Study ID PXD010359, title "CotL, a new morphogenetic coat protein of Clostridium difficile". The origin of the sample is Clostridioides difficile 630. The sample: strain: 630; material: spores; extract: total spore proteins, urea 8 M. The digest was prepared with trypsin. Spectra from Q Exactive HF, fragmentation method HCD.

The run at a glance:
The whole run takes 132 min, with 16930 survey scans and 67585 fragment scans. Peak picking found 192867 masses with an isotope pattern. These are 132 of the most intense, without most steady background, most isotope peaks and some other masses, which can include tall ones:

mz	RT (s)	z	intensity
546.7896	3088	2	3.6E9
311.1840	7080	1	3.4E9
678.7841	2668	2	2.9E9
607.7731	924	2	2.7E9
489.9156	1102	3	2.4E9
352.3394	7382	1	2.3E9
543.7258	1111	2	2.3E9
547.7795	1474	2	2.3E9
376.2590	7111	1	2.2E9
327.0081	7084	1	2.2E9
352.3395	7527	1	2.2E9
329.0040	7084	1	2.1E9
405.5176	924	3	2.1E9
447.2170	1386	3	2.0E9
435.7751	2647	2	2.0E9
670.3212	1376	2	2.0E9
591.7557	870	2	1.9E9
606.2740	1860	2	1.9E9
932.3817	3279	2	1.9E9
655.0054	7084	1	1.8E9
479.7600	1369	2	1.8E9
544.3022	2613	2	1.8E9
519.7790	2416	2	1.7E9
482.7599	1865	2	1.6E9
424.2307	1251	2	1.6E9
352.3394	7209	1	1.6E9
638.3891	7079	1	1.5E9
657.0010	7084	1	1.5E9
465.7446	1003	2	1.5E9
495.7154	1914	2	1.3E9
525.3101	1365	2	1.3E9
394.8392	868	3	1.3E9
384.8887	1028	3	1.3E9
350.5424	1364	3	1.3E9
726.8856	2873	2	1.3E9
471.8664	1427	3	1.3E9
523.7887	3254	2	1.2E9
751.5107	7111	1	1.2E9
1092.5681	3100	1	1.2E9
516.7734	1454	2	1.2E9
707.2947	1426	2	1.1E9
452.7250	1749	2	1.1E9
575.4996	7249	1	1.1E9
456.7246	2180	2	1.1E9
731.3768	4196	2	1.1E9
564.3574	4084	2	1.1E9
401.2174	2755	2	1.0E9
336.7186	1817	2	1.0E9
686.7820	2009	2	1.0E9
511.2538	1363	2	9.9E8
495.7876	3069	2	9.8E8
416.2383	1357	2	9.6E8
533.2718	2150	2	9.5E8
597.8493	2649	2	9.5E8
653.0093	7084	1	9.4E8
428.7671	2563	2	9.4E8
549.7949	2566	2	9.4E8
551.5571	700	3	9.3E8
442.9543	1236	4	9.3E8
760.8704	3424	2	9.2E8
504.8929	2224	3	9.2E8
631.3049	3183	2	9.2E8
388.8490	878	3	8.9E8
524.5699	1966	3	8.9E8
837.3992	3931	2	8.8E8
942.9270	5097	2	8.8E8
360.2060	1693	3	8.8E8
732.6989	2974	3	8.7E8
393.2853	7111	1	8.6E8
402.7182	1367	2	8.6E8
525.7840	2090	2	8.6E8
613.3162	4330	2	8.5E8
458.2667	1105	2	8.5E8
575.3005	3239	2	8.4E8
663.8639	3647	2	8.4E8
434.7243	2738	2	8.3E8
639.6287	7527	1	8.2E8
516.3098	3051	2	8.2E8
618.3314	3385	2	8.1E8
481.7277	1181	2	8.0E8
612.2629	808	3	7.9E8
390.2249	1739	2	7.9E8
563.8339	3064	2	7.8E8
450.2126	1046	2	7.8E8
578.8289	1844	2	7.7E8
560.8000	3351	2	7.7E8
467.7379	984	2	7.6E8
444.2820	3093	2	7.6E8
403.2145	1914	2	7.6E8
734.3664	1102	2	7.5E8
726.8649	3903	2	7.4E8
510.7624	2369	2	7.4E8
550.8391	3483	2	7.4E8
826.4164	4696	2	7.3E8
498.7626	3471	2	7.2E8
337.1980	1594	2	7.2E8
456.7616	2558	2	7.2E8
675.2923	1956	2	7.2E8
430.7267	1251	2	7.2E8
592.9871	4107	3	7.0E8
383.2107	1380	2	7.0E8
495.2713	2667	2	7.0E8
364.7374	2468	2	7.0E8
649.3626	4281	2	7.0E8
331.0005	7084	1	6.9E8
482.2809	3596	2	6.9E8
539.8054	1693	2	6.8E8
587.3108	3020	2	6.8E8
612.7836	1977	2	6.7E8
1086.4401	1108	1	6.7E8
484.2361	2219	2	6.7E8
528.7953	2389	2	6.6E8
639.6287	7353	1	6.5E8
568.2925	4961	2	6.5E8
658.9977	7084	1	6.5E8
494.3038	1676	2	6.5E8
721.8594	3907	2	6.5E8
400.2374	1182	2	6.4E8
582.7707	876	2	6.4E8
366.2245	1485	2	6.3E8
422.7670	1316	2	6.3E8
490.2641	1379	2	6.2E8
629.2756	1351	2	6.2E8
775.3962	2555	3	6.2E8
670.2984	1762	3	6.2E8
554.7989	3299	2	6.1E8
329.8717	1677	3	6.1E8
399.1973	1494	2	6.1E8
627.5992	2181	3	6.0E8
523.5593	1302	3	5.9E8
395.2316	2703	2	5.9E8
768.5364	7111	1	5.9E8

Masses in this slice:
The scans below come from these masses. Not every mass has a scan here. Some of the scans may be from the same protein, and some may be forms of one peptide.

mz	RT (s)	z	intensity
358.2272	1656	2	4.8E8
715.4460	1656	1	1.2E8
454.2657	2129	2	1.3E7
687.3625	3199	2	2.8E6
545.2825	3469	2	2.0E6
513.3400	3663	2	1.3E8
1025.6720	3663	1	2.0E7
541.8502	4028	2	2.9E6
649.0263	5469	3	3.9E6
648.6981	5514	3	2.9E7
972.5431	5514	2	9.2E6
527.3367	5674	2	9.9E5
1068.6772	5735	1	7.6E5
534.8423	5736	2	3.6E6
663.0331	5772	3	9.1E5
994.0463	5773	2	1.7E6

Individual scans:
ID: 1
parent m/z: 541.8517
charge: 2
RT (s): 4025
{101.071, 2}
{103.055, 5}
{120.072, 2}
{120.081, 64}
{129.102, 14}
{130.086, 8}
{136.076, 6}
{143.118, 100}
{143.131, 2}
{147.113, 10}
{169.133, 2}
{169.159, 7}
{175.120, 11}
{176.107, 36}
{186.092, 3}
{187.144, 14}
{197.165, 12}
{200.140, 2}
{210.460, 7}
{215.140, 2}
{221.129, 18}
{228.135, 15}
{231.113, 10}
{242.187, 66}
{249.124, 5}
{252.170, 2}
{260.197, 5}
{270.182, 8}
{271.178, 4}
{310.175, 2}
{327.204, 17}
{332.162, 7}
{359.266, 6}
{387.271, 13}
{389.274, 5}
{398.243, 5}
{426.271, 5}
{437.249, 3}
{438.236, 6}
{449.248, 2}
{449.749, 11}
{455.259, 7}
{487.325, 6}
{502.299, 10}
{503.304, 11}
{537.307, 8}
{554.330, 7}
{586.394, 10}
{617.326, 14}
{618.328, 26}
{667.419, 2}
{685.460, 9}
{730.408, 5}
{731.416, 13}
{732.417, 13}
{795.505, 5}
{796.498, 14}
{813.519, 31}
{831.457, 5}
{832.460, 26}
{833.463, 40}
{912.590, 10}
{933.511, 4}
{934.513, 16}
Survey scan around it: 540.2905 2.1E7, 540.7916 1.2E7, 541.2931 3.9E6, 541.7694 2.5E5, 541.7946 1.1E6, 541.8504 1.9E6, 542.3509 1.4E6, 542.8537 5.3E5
Ion assignments:
- y1, 147.113
- y2, 260.197
- y3, 359.266
- y4, 487.325
- y5, 586.394
- y6, 685.460
- y7, 813.519
- y8, 912.590
- b2, 270.182
- b3, 398.243
- y1-H2O, 129.102
- y1-NH3, 130.086
- y7-NH3, 796.498
- b2-H2O, 252.170
- a1, 143.118
- a2, 242.187
- int. VQV, 327.204
- int. VQVV, 426.271
- int. QVVQ, 455.259
- Q immonium, 101.071
Candidate: [Carbamidomethyl]-LVQVVQVIK
How sure: probable, 85%
Source protein: Electron transfer flavoprotein subunit alpha (etfA3, Q18AQ5)

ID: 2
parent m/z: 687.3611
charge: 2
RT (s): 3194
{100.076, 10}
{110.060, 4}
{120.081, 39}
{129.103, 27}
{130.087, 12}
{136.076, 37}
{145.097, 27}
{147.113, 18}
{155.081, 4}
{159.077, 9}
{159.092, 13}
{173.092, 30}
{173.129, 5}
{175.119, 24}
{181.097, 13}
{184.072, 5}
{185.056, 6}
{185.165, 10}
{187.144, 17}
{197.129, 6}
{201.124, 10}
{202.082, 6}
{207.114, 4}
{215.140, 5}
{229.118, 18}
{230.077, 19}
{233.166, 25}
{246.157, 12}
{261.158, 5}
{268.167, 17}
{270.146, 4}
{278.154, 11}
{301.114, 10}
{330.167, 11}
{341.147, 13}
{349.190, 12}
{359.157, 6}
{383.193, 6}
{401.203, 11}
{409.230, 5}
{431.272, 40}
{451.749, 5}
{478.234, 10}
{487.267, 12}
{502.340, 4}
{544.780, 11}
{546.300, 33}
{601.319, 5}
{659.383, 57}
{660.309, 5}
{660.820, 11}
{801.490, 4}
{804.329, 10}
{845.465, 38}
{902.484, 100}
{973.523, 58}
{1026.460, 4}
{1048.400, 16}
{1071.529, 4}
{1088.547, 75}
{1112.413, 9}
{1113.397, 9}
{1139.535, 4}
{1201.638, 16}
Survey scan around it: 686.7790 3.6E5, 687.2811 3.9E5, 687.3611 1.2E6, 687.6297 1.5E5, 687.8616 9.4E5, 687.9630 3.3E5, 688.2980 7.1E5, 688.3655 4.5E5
Ion assignments:
- y1, 175.119
- y2, 246.157
- y3, 431.272
- y4, 546.300
- y5, 659.383
- y6, 845.465
- y7, 902.484
- y7 2+, 451.749
- y8, 973.523
- y8 2+, 487.267
- y9, 1088.547
- y9 2+, 544.780
- y10, 1201.638
- y10 2+, 601.319
- b2, 173.092
- b4, 401.203
- y9-NH3, 1071.529
- b2-H2O, 155.081
- b3-H2O, 268.167
- b4-H2O, 383.193
- a2, 145.097
- int. TI-CO, 187.144
- int. TI-H2O, 197.129
- int. ID-CO, 201.124
- int. TI, 215.140
- int. ID, 229.118
- int. TID, 330.167
- W immonium, 159.092
Candidate: ATIDAGWLDK[Carbamidomethyl]AR
How sure: favoured, 75%
Source protein: Electron transfer flavoprotein subunit alpha (etfA3, Q18AQ5), if the peptide is right

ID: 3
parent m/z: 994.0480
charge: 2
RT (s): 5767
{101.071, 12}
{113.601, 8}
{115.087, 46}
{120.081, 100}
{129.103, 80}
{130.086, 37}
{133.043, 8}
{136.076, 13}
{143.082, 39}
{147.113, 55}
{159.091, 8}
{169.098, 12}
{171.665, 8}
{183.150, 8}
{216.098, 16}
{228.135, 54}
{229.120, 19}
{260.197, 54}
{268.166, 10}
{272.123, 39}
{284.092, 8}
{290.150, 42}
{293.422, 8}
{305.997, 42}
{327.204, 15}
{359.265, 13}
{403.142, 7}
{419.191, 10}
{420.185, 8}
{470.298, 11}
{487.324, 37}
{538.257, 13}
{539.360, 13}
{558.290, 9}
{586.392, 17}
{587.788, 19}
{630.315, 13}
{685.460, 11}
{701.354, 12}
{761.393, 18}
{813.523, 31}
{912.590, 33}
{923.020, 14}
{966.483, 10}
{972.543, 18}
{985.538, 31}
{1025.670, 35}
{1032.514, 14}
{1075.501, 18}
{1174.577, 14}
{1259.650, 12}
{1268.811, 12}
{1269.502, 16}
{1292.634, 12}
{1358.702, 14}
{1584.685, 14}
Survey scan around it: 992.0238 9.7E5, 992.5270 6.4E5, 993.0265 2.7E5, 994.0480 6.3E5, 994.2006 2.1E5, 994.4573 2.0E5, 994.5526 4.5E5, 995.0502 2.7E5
Relative to scan 1, this peptide measures about 904.39 Da heavier. Recurring here: that scan's y1, y2, y3, y4, y5, y6, y7 and y8. Moved by the same mass: that scan's b2 to 1174.577 (b10 here).
Ion assignments:
- y1, 147.113
- y2, 260.197
- y3, 359.265
- y4, 487.324
- y5, 586.392
- y6, 685.460
- y7, 813.523
- y8, 912.590
- y9, 1025.670
- y11, 1268.811
- y16 2+, 923.020
- b1, 143.082
- b2, 272.123
- b3, 419.191
- b9, 1075.501
- b9 2+, 538.257
- b10, 1174.577
- b10 2+, 587.788
- b12 2+, 701.354
- y1-H2O, 129.103
- y1-NH3, 130.086
- y4-NH3, 470.298
- a1, 115.087
- parent-NH3 2+, 985.538
- int. VQ, 228.135
- int. VQV, 327.204
- Q immonium, 101.071
- F immonium, 120.081
Candidate: [Carbamyl]-VEFNDADKLVQVVQVIK
How sure: probable, 90%
Source protein: Electron transfer flavoprotein subunit alpha (etfA3, Q18AQ5)

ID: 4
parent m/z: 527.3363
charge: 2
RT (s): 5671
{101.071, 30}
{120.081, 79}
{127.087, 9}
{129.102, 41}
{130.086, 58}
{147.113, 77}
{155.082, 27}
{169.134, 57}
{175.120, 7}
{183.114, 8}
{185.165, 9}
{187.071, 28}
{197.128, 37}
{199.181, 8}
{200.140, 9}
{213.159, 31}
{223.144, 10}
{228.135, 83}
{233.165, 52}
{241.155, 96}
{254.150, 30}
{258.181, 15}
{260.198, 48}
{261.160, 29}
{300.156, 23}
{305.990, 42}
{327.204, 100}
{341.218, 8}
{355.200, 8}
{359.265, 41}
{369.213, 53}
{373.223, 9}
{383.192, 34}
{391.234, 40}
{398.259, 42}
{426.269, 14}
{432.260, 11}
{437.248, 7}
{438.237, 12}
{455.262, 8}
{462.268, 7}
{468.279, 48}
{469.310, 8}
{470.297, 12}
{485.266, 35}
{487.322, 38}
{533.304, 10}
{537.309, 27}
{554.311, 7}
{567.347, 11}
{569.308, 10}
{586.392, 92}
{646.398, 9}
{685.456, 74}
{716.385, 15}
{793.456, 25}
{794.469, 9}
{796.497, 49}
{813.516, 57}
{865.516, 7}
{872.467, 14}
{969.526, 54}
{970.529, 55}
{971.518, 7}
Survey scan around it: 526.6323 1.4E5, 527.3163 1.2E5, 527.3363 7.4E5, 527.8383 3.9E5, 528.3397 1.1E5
Relative to scan 1, this peptide measures about 29.03 Da lighter. Recurring here: scan 1's y1, y2, y3, y4, y5, y6 and y7. Shifted by that mass: scan 1's b2 to 241.155, b3 to 369.213.
Ion assignments:
- y1, 147.113
- y2, 260.198
- y3, 359.265
- y4, 487.322
- y5, 586.392
- y6, 685.456
- y7, 813.516
- b2, 241.155
- b3, 369.213
- b4, 468.279
- b5, 567.347
- b7, 794.469
- y1-H2O, 129.102
- y1-NH3, 130.086
- y4-H2O, 469.310
- y4-NH3, 470.297
- y7-NH3, 796.497
- b2-H2O, 223.144
- a2, 213.159
- a3, 341.218
- int. VQ-CO, 200.140
- int. VQ, 228.135
- int. VQV, 327.204
- int. VQVV, 426.269
- int. QVVQ, 455.262
- Q immonium, 101.071
Candidate: [Formyl]-LVQVVQVIK
How sure: probable, 90%
Source protein: Electron transfer flavoprotein subunit alpha (etfA3, Q18AQ5)

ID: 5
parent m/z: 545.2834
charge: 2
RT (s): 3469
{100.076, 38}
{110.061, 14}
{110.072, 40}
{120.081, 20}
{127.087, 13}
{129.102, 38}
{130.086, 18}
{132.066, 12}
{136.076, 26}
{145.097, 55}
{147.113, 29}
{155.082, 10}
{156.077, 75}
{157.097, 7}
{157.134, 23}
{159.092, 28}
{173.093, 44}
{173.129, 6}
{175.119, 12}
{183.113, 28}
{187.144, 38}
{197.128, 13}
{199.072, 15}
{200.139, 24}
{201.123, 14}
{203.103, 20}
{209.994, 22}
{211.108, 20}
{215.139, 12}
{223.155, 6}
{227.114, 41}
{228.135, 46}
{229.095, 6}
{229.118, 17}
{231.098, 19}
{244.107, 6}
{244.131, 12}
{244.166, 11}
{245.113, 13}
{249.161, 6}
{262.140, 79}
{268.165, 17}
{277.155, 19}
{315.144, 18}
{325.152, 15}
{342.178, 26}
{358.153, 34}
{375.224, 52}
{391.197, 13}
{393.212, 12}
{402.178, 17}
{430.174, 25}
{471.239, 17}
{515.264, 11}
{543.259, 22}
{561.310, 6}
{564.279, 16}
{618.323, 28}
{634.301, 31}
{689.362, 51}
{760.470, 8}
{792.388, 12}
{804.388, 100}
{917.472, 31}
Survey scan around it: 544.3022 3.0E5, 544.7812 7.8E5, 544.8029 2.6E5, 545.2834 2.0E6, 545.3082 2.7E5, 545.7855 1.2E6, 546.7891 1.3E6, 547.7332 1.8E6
Ion assignments:
- y1, 147.113
- y2, 262.140
- y3, 375.224
- y5, 618.323
- y6, 689.362
- y7, 804.388
- y8, 917.472
- b2, 173.093
- y1-H2O, 129.102
- y1-NH3, 130.086
- y2-H2O, 244.131
- y2-NH3, 245.113
- b2-H2O, 155.082
- b3-H2O, 268.165
- a2, 145.097
- int. AGW, 315.144
- int. DAGW, 430.174
- W immonium, 159.092
Candidate: ATIDAGWLDK
How sure: secure, 99%
Source protein: Electron transfer flavoprotein subunit alpha (etfA3, Q18AQ5)

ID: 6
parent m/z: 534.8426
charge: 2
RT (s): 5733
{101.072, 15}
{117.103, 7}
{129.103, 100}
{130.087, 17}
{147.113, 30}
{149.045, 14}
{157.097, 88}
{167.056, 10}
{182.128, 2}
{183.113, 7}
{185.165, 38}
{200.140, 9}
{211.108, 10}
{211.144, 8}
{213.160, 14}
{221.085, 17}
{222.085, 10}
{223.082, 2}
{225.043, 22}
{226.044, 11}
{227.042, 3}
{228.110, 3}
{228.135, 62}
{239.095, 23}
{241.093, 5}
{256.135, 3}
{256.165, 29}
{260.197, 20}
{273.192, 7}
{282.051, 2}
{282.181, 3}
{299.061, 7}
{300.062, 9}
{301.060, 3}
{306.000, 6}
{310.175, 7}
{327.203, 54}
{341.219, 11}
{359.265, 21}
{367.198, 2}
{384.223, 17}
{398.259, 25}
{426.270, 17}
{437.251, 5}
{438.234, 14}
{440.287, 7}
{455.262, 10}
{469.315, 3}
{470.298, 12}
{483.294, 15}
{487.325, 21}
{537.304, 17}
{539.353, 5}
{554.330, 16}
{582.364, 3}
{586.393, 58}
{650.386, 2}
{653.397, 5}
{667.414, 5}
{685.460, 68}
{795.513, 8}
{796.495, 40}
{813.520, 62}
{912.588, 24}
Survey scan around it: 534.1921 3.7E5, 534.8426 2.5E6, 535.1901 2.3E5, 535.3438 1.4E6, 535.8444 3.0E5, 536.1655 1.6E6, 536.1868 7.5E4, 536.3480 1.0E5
Against scan 1, the neutral mass is about 14.02 Da lighter. Recurring here: that scan's y1, y2, y3, y4, y5, y6, y7 and y8. Shifted by that mass: that scan's b2 to 256.165, b3 to 384.223.
Ion assignments:
- y1, 147.113
- y2, 260.197
- y3, 359.265
- y4, 487.325
- y5, 586.393
- y6, 685.460
- y7, 813.520
- y8, 912.588
- b1, 157.097
- b2, 256.165
- b3, 384.223
- b4, 483.294
- b5, 582.364
- y1-NH3, 130.087
- y4-H2O, 469.315
- y4-NH3, 470.298
- y7-NH3, 796.495
- b3-NH3, 367.198
- a1, 129.103
- int. VI-CO, 185.165
- int. VQ-CO, 200.140
- int. VI, 213.160
- int. VQ, 228.135
- int. VQV, 327.203
- int. QVI, 341.219
- int. VQVV, 426.270
- int. VQVI, 440.287
- int. QVVQ, 455.262
- Q immonium, 101.072
Candidate: [Carbamyl]-LVQVVQVIK
How sure: probable, 90%
Source protein: Electron transfer flavoprotein subunit alpha (etfA3, Q18AQ5)

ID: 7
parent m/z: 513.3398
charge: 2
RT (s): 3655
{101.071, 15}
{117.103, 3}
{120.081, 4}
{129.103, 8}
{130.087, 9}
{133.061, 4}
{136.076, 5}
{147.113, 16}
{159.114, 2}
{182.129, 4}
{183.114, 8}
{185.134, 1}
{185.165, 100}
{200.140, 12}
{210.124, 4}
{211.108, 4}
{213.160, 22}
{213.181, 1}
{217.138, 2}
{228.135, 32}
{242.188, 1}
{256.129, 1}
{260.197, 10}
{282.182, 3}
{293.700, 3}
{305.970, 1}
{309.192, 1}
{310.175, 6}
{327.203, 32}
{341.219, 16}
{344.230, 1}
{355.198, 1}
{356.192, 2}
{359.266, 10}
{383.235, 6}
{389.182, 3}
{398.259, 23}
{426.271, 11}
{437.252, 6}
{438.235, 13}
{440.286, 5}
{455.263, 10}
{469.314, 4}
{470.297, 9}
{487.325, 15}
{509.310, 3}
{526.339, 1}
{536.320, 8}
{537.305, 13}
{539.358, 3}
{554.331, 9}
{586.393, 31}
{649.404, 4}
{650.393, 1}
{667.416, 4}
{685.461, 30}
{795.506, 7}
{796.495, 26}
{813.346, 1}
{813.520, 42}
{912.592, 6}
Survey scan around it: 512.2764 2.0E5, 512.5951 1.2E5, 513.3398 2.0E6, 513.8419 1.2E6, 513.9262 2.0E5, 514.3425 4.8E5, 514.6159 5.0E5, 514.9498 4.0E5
Relative to scan 1, the neutral mass is about 57.02 Da lighter. Recurring here: that scan's y1, y2, y3, y4, y5, y6, y7 and y8. Moved by the same mass: scan 1's b2 to 213.160, b3 to 341.219.
Ion assignments:
- y1, 147.113
- y2, 260.197
- y3, 359.266
- y4, 487.325
- y5, 586.393
- y5 2+, 293.700
- y6, 685.461
- y7, 813.520
- y8, 912.592
- b2, 213.160
- b3, 341.219
- b4, 440.286
- b5, 539.358
- b6, 667.416
- y1-H2O, 129.103
- y1-NH3, 130.087
- y2-H2O, 242.188
- y4-H2O, 469.314
- y4-NH3, 470.297
- y7-NH3, 796.495
- b6-H2O, 649.404
- b6-NH3, 650.393
- a2, 185.165
- int. VQ-CO, 200.140
- int. VQ, 228.135
- int. VQV, 327.203
- int. VQVV, 426.271
- int. QVVQ, 455.263
- Q immonium, 101.071
Candidate: LVQVVQVIK
How sure: secure, 99%
Source protein: Electron transfer flavoprotein subunit alpha (etfA3, Q18AQ5)

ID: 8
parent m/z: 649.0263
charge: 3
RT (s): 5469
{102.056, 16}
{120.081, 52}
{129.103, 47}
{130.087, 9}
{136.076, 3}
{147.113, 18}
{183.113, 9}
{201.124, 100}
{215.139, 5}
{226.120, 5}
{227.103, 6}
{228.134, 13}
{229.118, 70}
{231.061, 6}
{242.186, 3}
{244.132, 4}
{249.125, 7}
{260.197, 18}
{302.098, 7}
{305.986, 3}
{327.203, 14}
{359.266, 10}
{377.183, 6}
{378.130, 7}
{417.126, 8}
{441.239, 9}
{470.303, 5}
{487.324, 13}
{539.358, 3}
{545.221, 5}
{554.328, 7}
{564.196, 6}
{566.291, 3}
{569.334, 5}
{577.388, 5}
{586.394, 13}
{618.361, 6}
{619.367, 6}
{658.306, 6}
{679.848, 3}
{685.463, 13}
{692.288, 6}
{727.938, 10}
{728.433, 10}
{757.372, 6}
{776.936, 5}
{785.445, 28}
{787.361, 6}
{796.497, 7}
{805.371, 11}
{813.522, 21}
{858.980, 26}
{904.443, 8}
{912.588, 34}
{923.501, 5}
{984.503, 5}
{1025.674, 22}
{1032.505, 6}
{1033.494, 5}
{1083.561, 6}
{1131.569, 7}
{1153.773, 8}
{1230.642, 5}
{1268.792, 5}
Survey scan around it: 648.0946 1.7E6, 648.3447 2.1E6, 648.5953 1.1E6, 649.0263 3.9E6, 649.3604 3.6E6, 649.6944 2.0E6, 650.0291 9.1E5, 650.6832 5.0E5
Ion assignments:
- y1, 147.113
- y2, 260.197
- y3, 359.266
- y4, 487.324
- y5, 586.394
- y6, 685.463
- y7, 813.522
- y8, 912.588
- y9, 1025.674
- y10, 1153.773
- y10 2+, 577.388
- y11, 1268.792
- y13 2+, 727.938
- b2, 229.118
- b9, 1032.505
- b10, 1131.569
- b10 2+, 566.291
- b12 2+, 679.848
- y1-H2O, 129.103
- y1-NH3, 130.087
- y2-H2O, 242.186
- y4-NH3, 470.303
- y7-NH3, 796.497
- a2, 201.124
- int. VQ, 228.134
- int. DK, 244.132
- int. DAD, 302.098
- int. VQV, 327.203
- E immonium, 102.056
- F immonium, 120.081
- y13 2+ 13C, 728.433
Candidate: VEFNDADKLVQVVQVIK as its M+1 isotope
How sure: probable, 90%
Source protein: Electron transfer flavoprotein subunit alpha (etfA3, Q18AQ5)

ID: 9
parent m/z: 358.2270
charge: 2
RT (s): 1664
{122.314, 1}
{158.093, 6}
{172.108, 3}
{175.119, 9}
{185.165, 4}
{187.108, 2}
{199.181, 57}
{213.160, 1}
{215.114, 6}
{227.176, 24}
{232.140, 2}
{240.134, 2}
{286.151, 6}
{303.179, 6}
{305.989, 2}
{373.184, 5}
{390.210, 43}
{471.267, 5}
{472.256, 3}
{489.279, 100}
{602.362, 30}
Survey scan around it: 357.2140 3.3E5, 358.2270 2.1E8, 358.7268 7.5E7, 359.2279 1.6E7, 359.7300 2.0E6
Ion assignments:
- y1, 175.119
- y2, 232.140
- y3, 303.179
- y4, 390.210
- y5, 489.279
- y6, 602.362
- b2, 227.176
- y1-NH3, 158.093
- y2-NH3, 215.114
- y3-NH3, 286.151
- y4-NH3, 373.184
- y5-H2O, 471.267
- y5-NH3, 472.256
- a2, 199.181
- int. LV-CO, 185.165
- int. VS, 187.108
- int. LV, 213.160
Candidate: ILVSAGR
How sure: probable, 90%
Also possible: IIVSAGR - outside chance, 10%
Source protein: Electron transfer flavoprotein subunit alpha (etfA3, Q18AQ5)

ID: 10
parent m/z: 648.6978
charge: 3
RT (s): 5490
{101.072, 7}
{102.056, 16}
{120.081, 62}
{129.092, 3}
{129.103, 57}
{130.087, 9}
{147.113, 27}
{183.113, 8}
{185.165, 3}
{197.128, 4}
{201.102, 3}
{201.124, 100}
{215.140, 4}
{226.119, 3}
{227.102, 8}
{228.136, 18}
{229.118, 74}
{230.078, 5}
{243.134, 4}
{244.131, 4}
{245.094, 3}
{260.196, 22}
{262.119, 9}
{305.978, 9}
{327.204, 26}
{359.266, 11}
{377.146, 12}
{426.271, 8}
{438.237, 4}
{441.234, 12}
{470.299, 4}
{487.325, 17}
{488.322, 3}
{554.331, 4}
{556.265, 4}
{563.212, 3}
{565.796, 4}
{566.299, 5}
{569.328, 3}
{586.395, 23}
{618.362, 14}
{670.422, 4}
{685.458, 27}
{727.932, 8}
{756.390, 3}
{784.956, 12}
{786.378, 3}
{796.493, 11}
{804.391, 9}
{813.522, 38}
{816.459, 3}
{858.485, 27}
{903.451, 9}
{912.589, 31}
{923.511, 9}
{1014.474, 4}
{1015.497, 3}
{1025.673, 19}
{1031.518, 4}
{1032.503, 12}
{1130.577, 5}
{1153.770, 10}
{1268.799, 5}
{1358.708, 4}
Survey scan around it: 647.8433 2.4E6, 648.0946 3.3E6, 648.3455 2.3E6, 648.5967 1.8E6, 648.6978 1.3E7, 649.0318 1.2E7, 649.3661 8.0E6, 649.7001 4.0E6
Against scan 3, this peptide measures about 43.01 Da lighter. Recurring here: that scan's y3, y4, y5, y6, y7, y8, y9 and y11. Moved by the same mass: scan 3's b2 to 229.118, b9 to 1032.503.
Ion assignments:
- y1, 147.113
- y2, 260.196
- y3, 359.266
- y4, 487.325
- y5, 586.395
- y6, 685.458
- y7, 813.522
- y8, 912.589
- y9, 1025.673
- y10, 1153.770
- y11, 1268.799
- y12 2+, 670.422
- y13 2+, 727.932
- y14 2+, 784.956
- y15 2+, 858.485
- b2, 229.118
- b9, 1032.503
- b12, 1358.708
- y1-H2O, 129.103
- y1-NH3, 130.087
- y4-NH3, 470.299
- y7-NH3, 796.493
- a2, 201.124
- int. VQ, 228.136
- int. ND, 230.078
- int. DK, 244.131
- int. FN, 262.119
- int. VQV, 327.204
- int. FND, 377.146
- int. VQVV, 426.271
- Q immonium, 101.072
- E immonium, 102.056
- F immonium, 120.081
Candidate: VEFNDADKLVQVVQVIK
How sure: secure, 99%
Source protein: Electron transfer flavoprotein subunit alpha (etfA3, Q18AQ5)

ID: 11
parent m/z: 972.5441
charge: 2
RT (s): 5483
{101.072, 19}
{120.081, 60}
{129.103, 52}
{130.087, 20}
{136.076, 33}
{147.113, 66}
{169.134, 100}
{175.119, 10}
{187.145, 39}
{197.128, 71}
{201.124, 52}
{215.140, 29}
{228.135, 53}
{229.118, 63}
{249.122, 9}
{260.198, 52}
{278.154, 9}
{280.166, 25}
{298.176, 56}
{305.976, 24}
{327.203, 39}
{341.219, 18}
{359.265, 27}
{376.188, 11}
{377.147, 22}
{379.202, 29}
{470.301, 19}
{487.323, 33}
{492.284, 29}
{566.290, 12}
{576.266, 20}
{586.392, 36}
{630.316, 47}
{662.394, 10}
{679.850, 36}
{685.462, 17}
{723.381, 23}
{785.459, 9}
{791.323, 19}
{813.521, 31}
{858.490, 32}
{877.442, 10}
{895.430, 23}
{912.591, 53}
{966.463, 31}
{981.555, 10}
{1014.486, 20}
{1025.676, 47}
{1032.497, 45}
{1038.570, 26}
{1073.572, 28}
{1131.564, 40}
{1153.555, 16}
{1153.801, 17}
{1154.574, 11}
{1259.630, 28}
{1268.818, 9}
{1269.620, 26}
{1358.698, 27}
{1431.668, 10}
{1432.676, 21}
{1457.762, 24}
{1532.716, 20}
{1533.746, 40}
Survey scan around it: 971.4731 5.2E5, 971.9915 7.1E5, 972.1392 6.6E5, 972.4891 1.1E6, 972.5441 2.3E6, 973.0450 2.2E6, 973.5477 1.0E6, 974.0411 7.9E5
The same neutral mass as scan 10, at another charge and at about the same time. Recurring here: scan 10's y3, y4, y5, y6, y7, y8, y9 and y15 2+.
Ion assignments:
- y1, 147.113
- y2, 260.198
- y3, 359.265
- y4, 487.323
- y5, 586.392
- y6, 685.462
- y7, 813.521
- y8, 912.591
- y9, 1025.676
- y15 2+, 858.490
- b2, 229.118
- b3, 376.188
- b7, 791.323
- b9, 1032.497
- b10, 1131.564
- b10 2+, 566.290
- b11, 1259.630
- b11 2+, 630.316
- b12, 1358.698
- b12 2+, 679.850
- b13, 1457.762
- y1-H2O, 129.103
- y1-NH3, 130.087
- y4-NH3, 470.301
- b9-H2O, 1014.486
- a2, 201.124
- int. VQ, 228.135
- int. VQV, 327.203
- int. LVQ, 341.219
- int. FND, 377.147
- Q immonium, 101.072
- F immonium, 120.081
Candidate: VEFNDADKLVQVVQVIK
How sure: secure, 99%
Source protein: Electron transfer flavoprotein subunit alpha (etfA3, Q18AQ5)
Probable second peptide in the scan: TLPVTYDDGTFAGIITMK (2+), giving b2 215.140, y2 278.154, y3 379.202, y4 492.284, y6 662.394, y10 1038.570

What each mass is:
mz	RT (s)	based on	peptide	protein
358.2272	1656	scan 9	ILVSAGR	etfA3
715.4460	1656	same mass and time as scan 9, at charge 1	ILVSAGR	etfA3
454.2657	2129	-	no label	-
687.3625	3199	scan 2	ATIDAGWLDK[Carbamidomethyl]AR (uncertain)	etfA3, if the peptide is right
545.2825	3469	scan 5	ATIDAGWLDK	etfA3
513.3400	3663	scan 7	LVQVVQVIK	etfA3
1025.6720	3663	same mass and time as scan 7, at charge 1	LVQVVQVIK	etfA3
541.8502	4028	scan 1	[Carbamidomethyl]-LVQVVQVIK	etfA3
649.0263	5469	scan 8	VEFNDADKLVQVVQVIK as its M+1 isotope	etfA3
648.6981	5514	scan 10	VEFNDADKLVQVVQVIK	etfA3
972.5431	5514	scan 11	VEFNDADKLVQVVQVIK	etfA3
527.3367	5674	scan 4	[Formyl]-LVQVVQVIK	etfA3
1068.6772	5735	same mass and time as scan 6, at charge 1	[Carbamyl]-LVQVVQVIK	etfA3
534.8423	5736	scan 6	[Carbamyl]-LVQVVQVIK	etfA3
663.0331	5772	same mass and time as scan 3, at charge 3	[Carbamyl]-VEFNDADKLVQVVQVIK	etfA3
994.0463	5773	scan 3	[Carbamyl]-VEFNDADKLVQVVQVIK	etfA3

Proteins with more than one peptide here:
- Scans 1, 3, 4, 5, 6, 7, 8, 9, 10 and 11: 4 peptides of Electron transfer flavoprotein subunit alpha (etfA3, Q18AQ5). These scans cover residues 182-198, 211-217 and 244-253 of its 336 residues. Scan 2 may belong here too.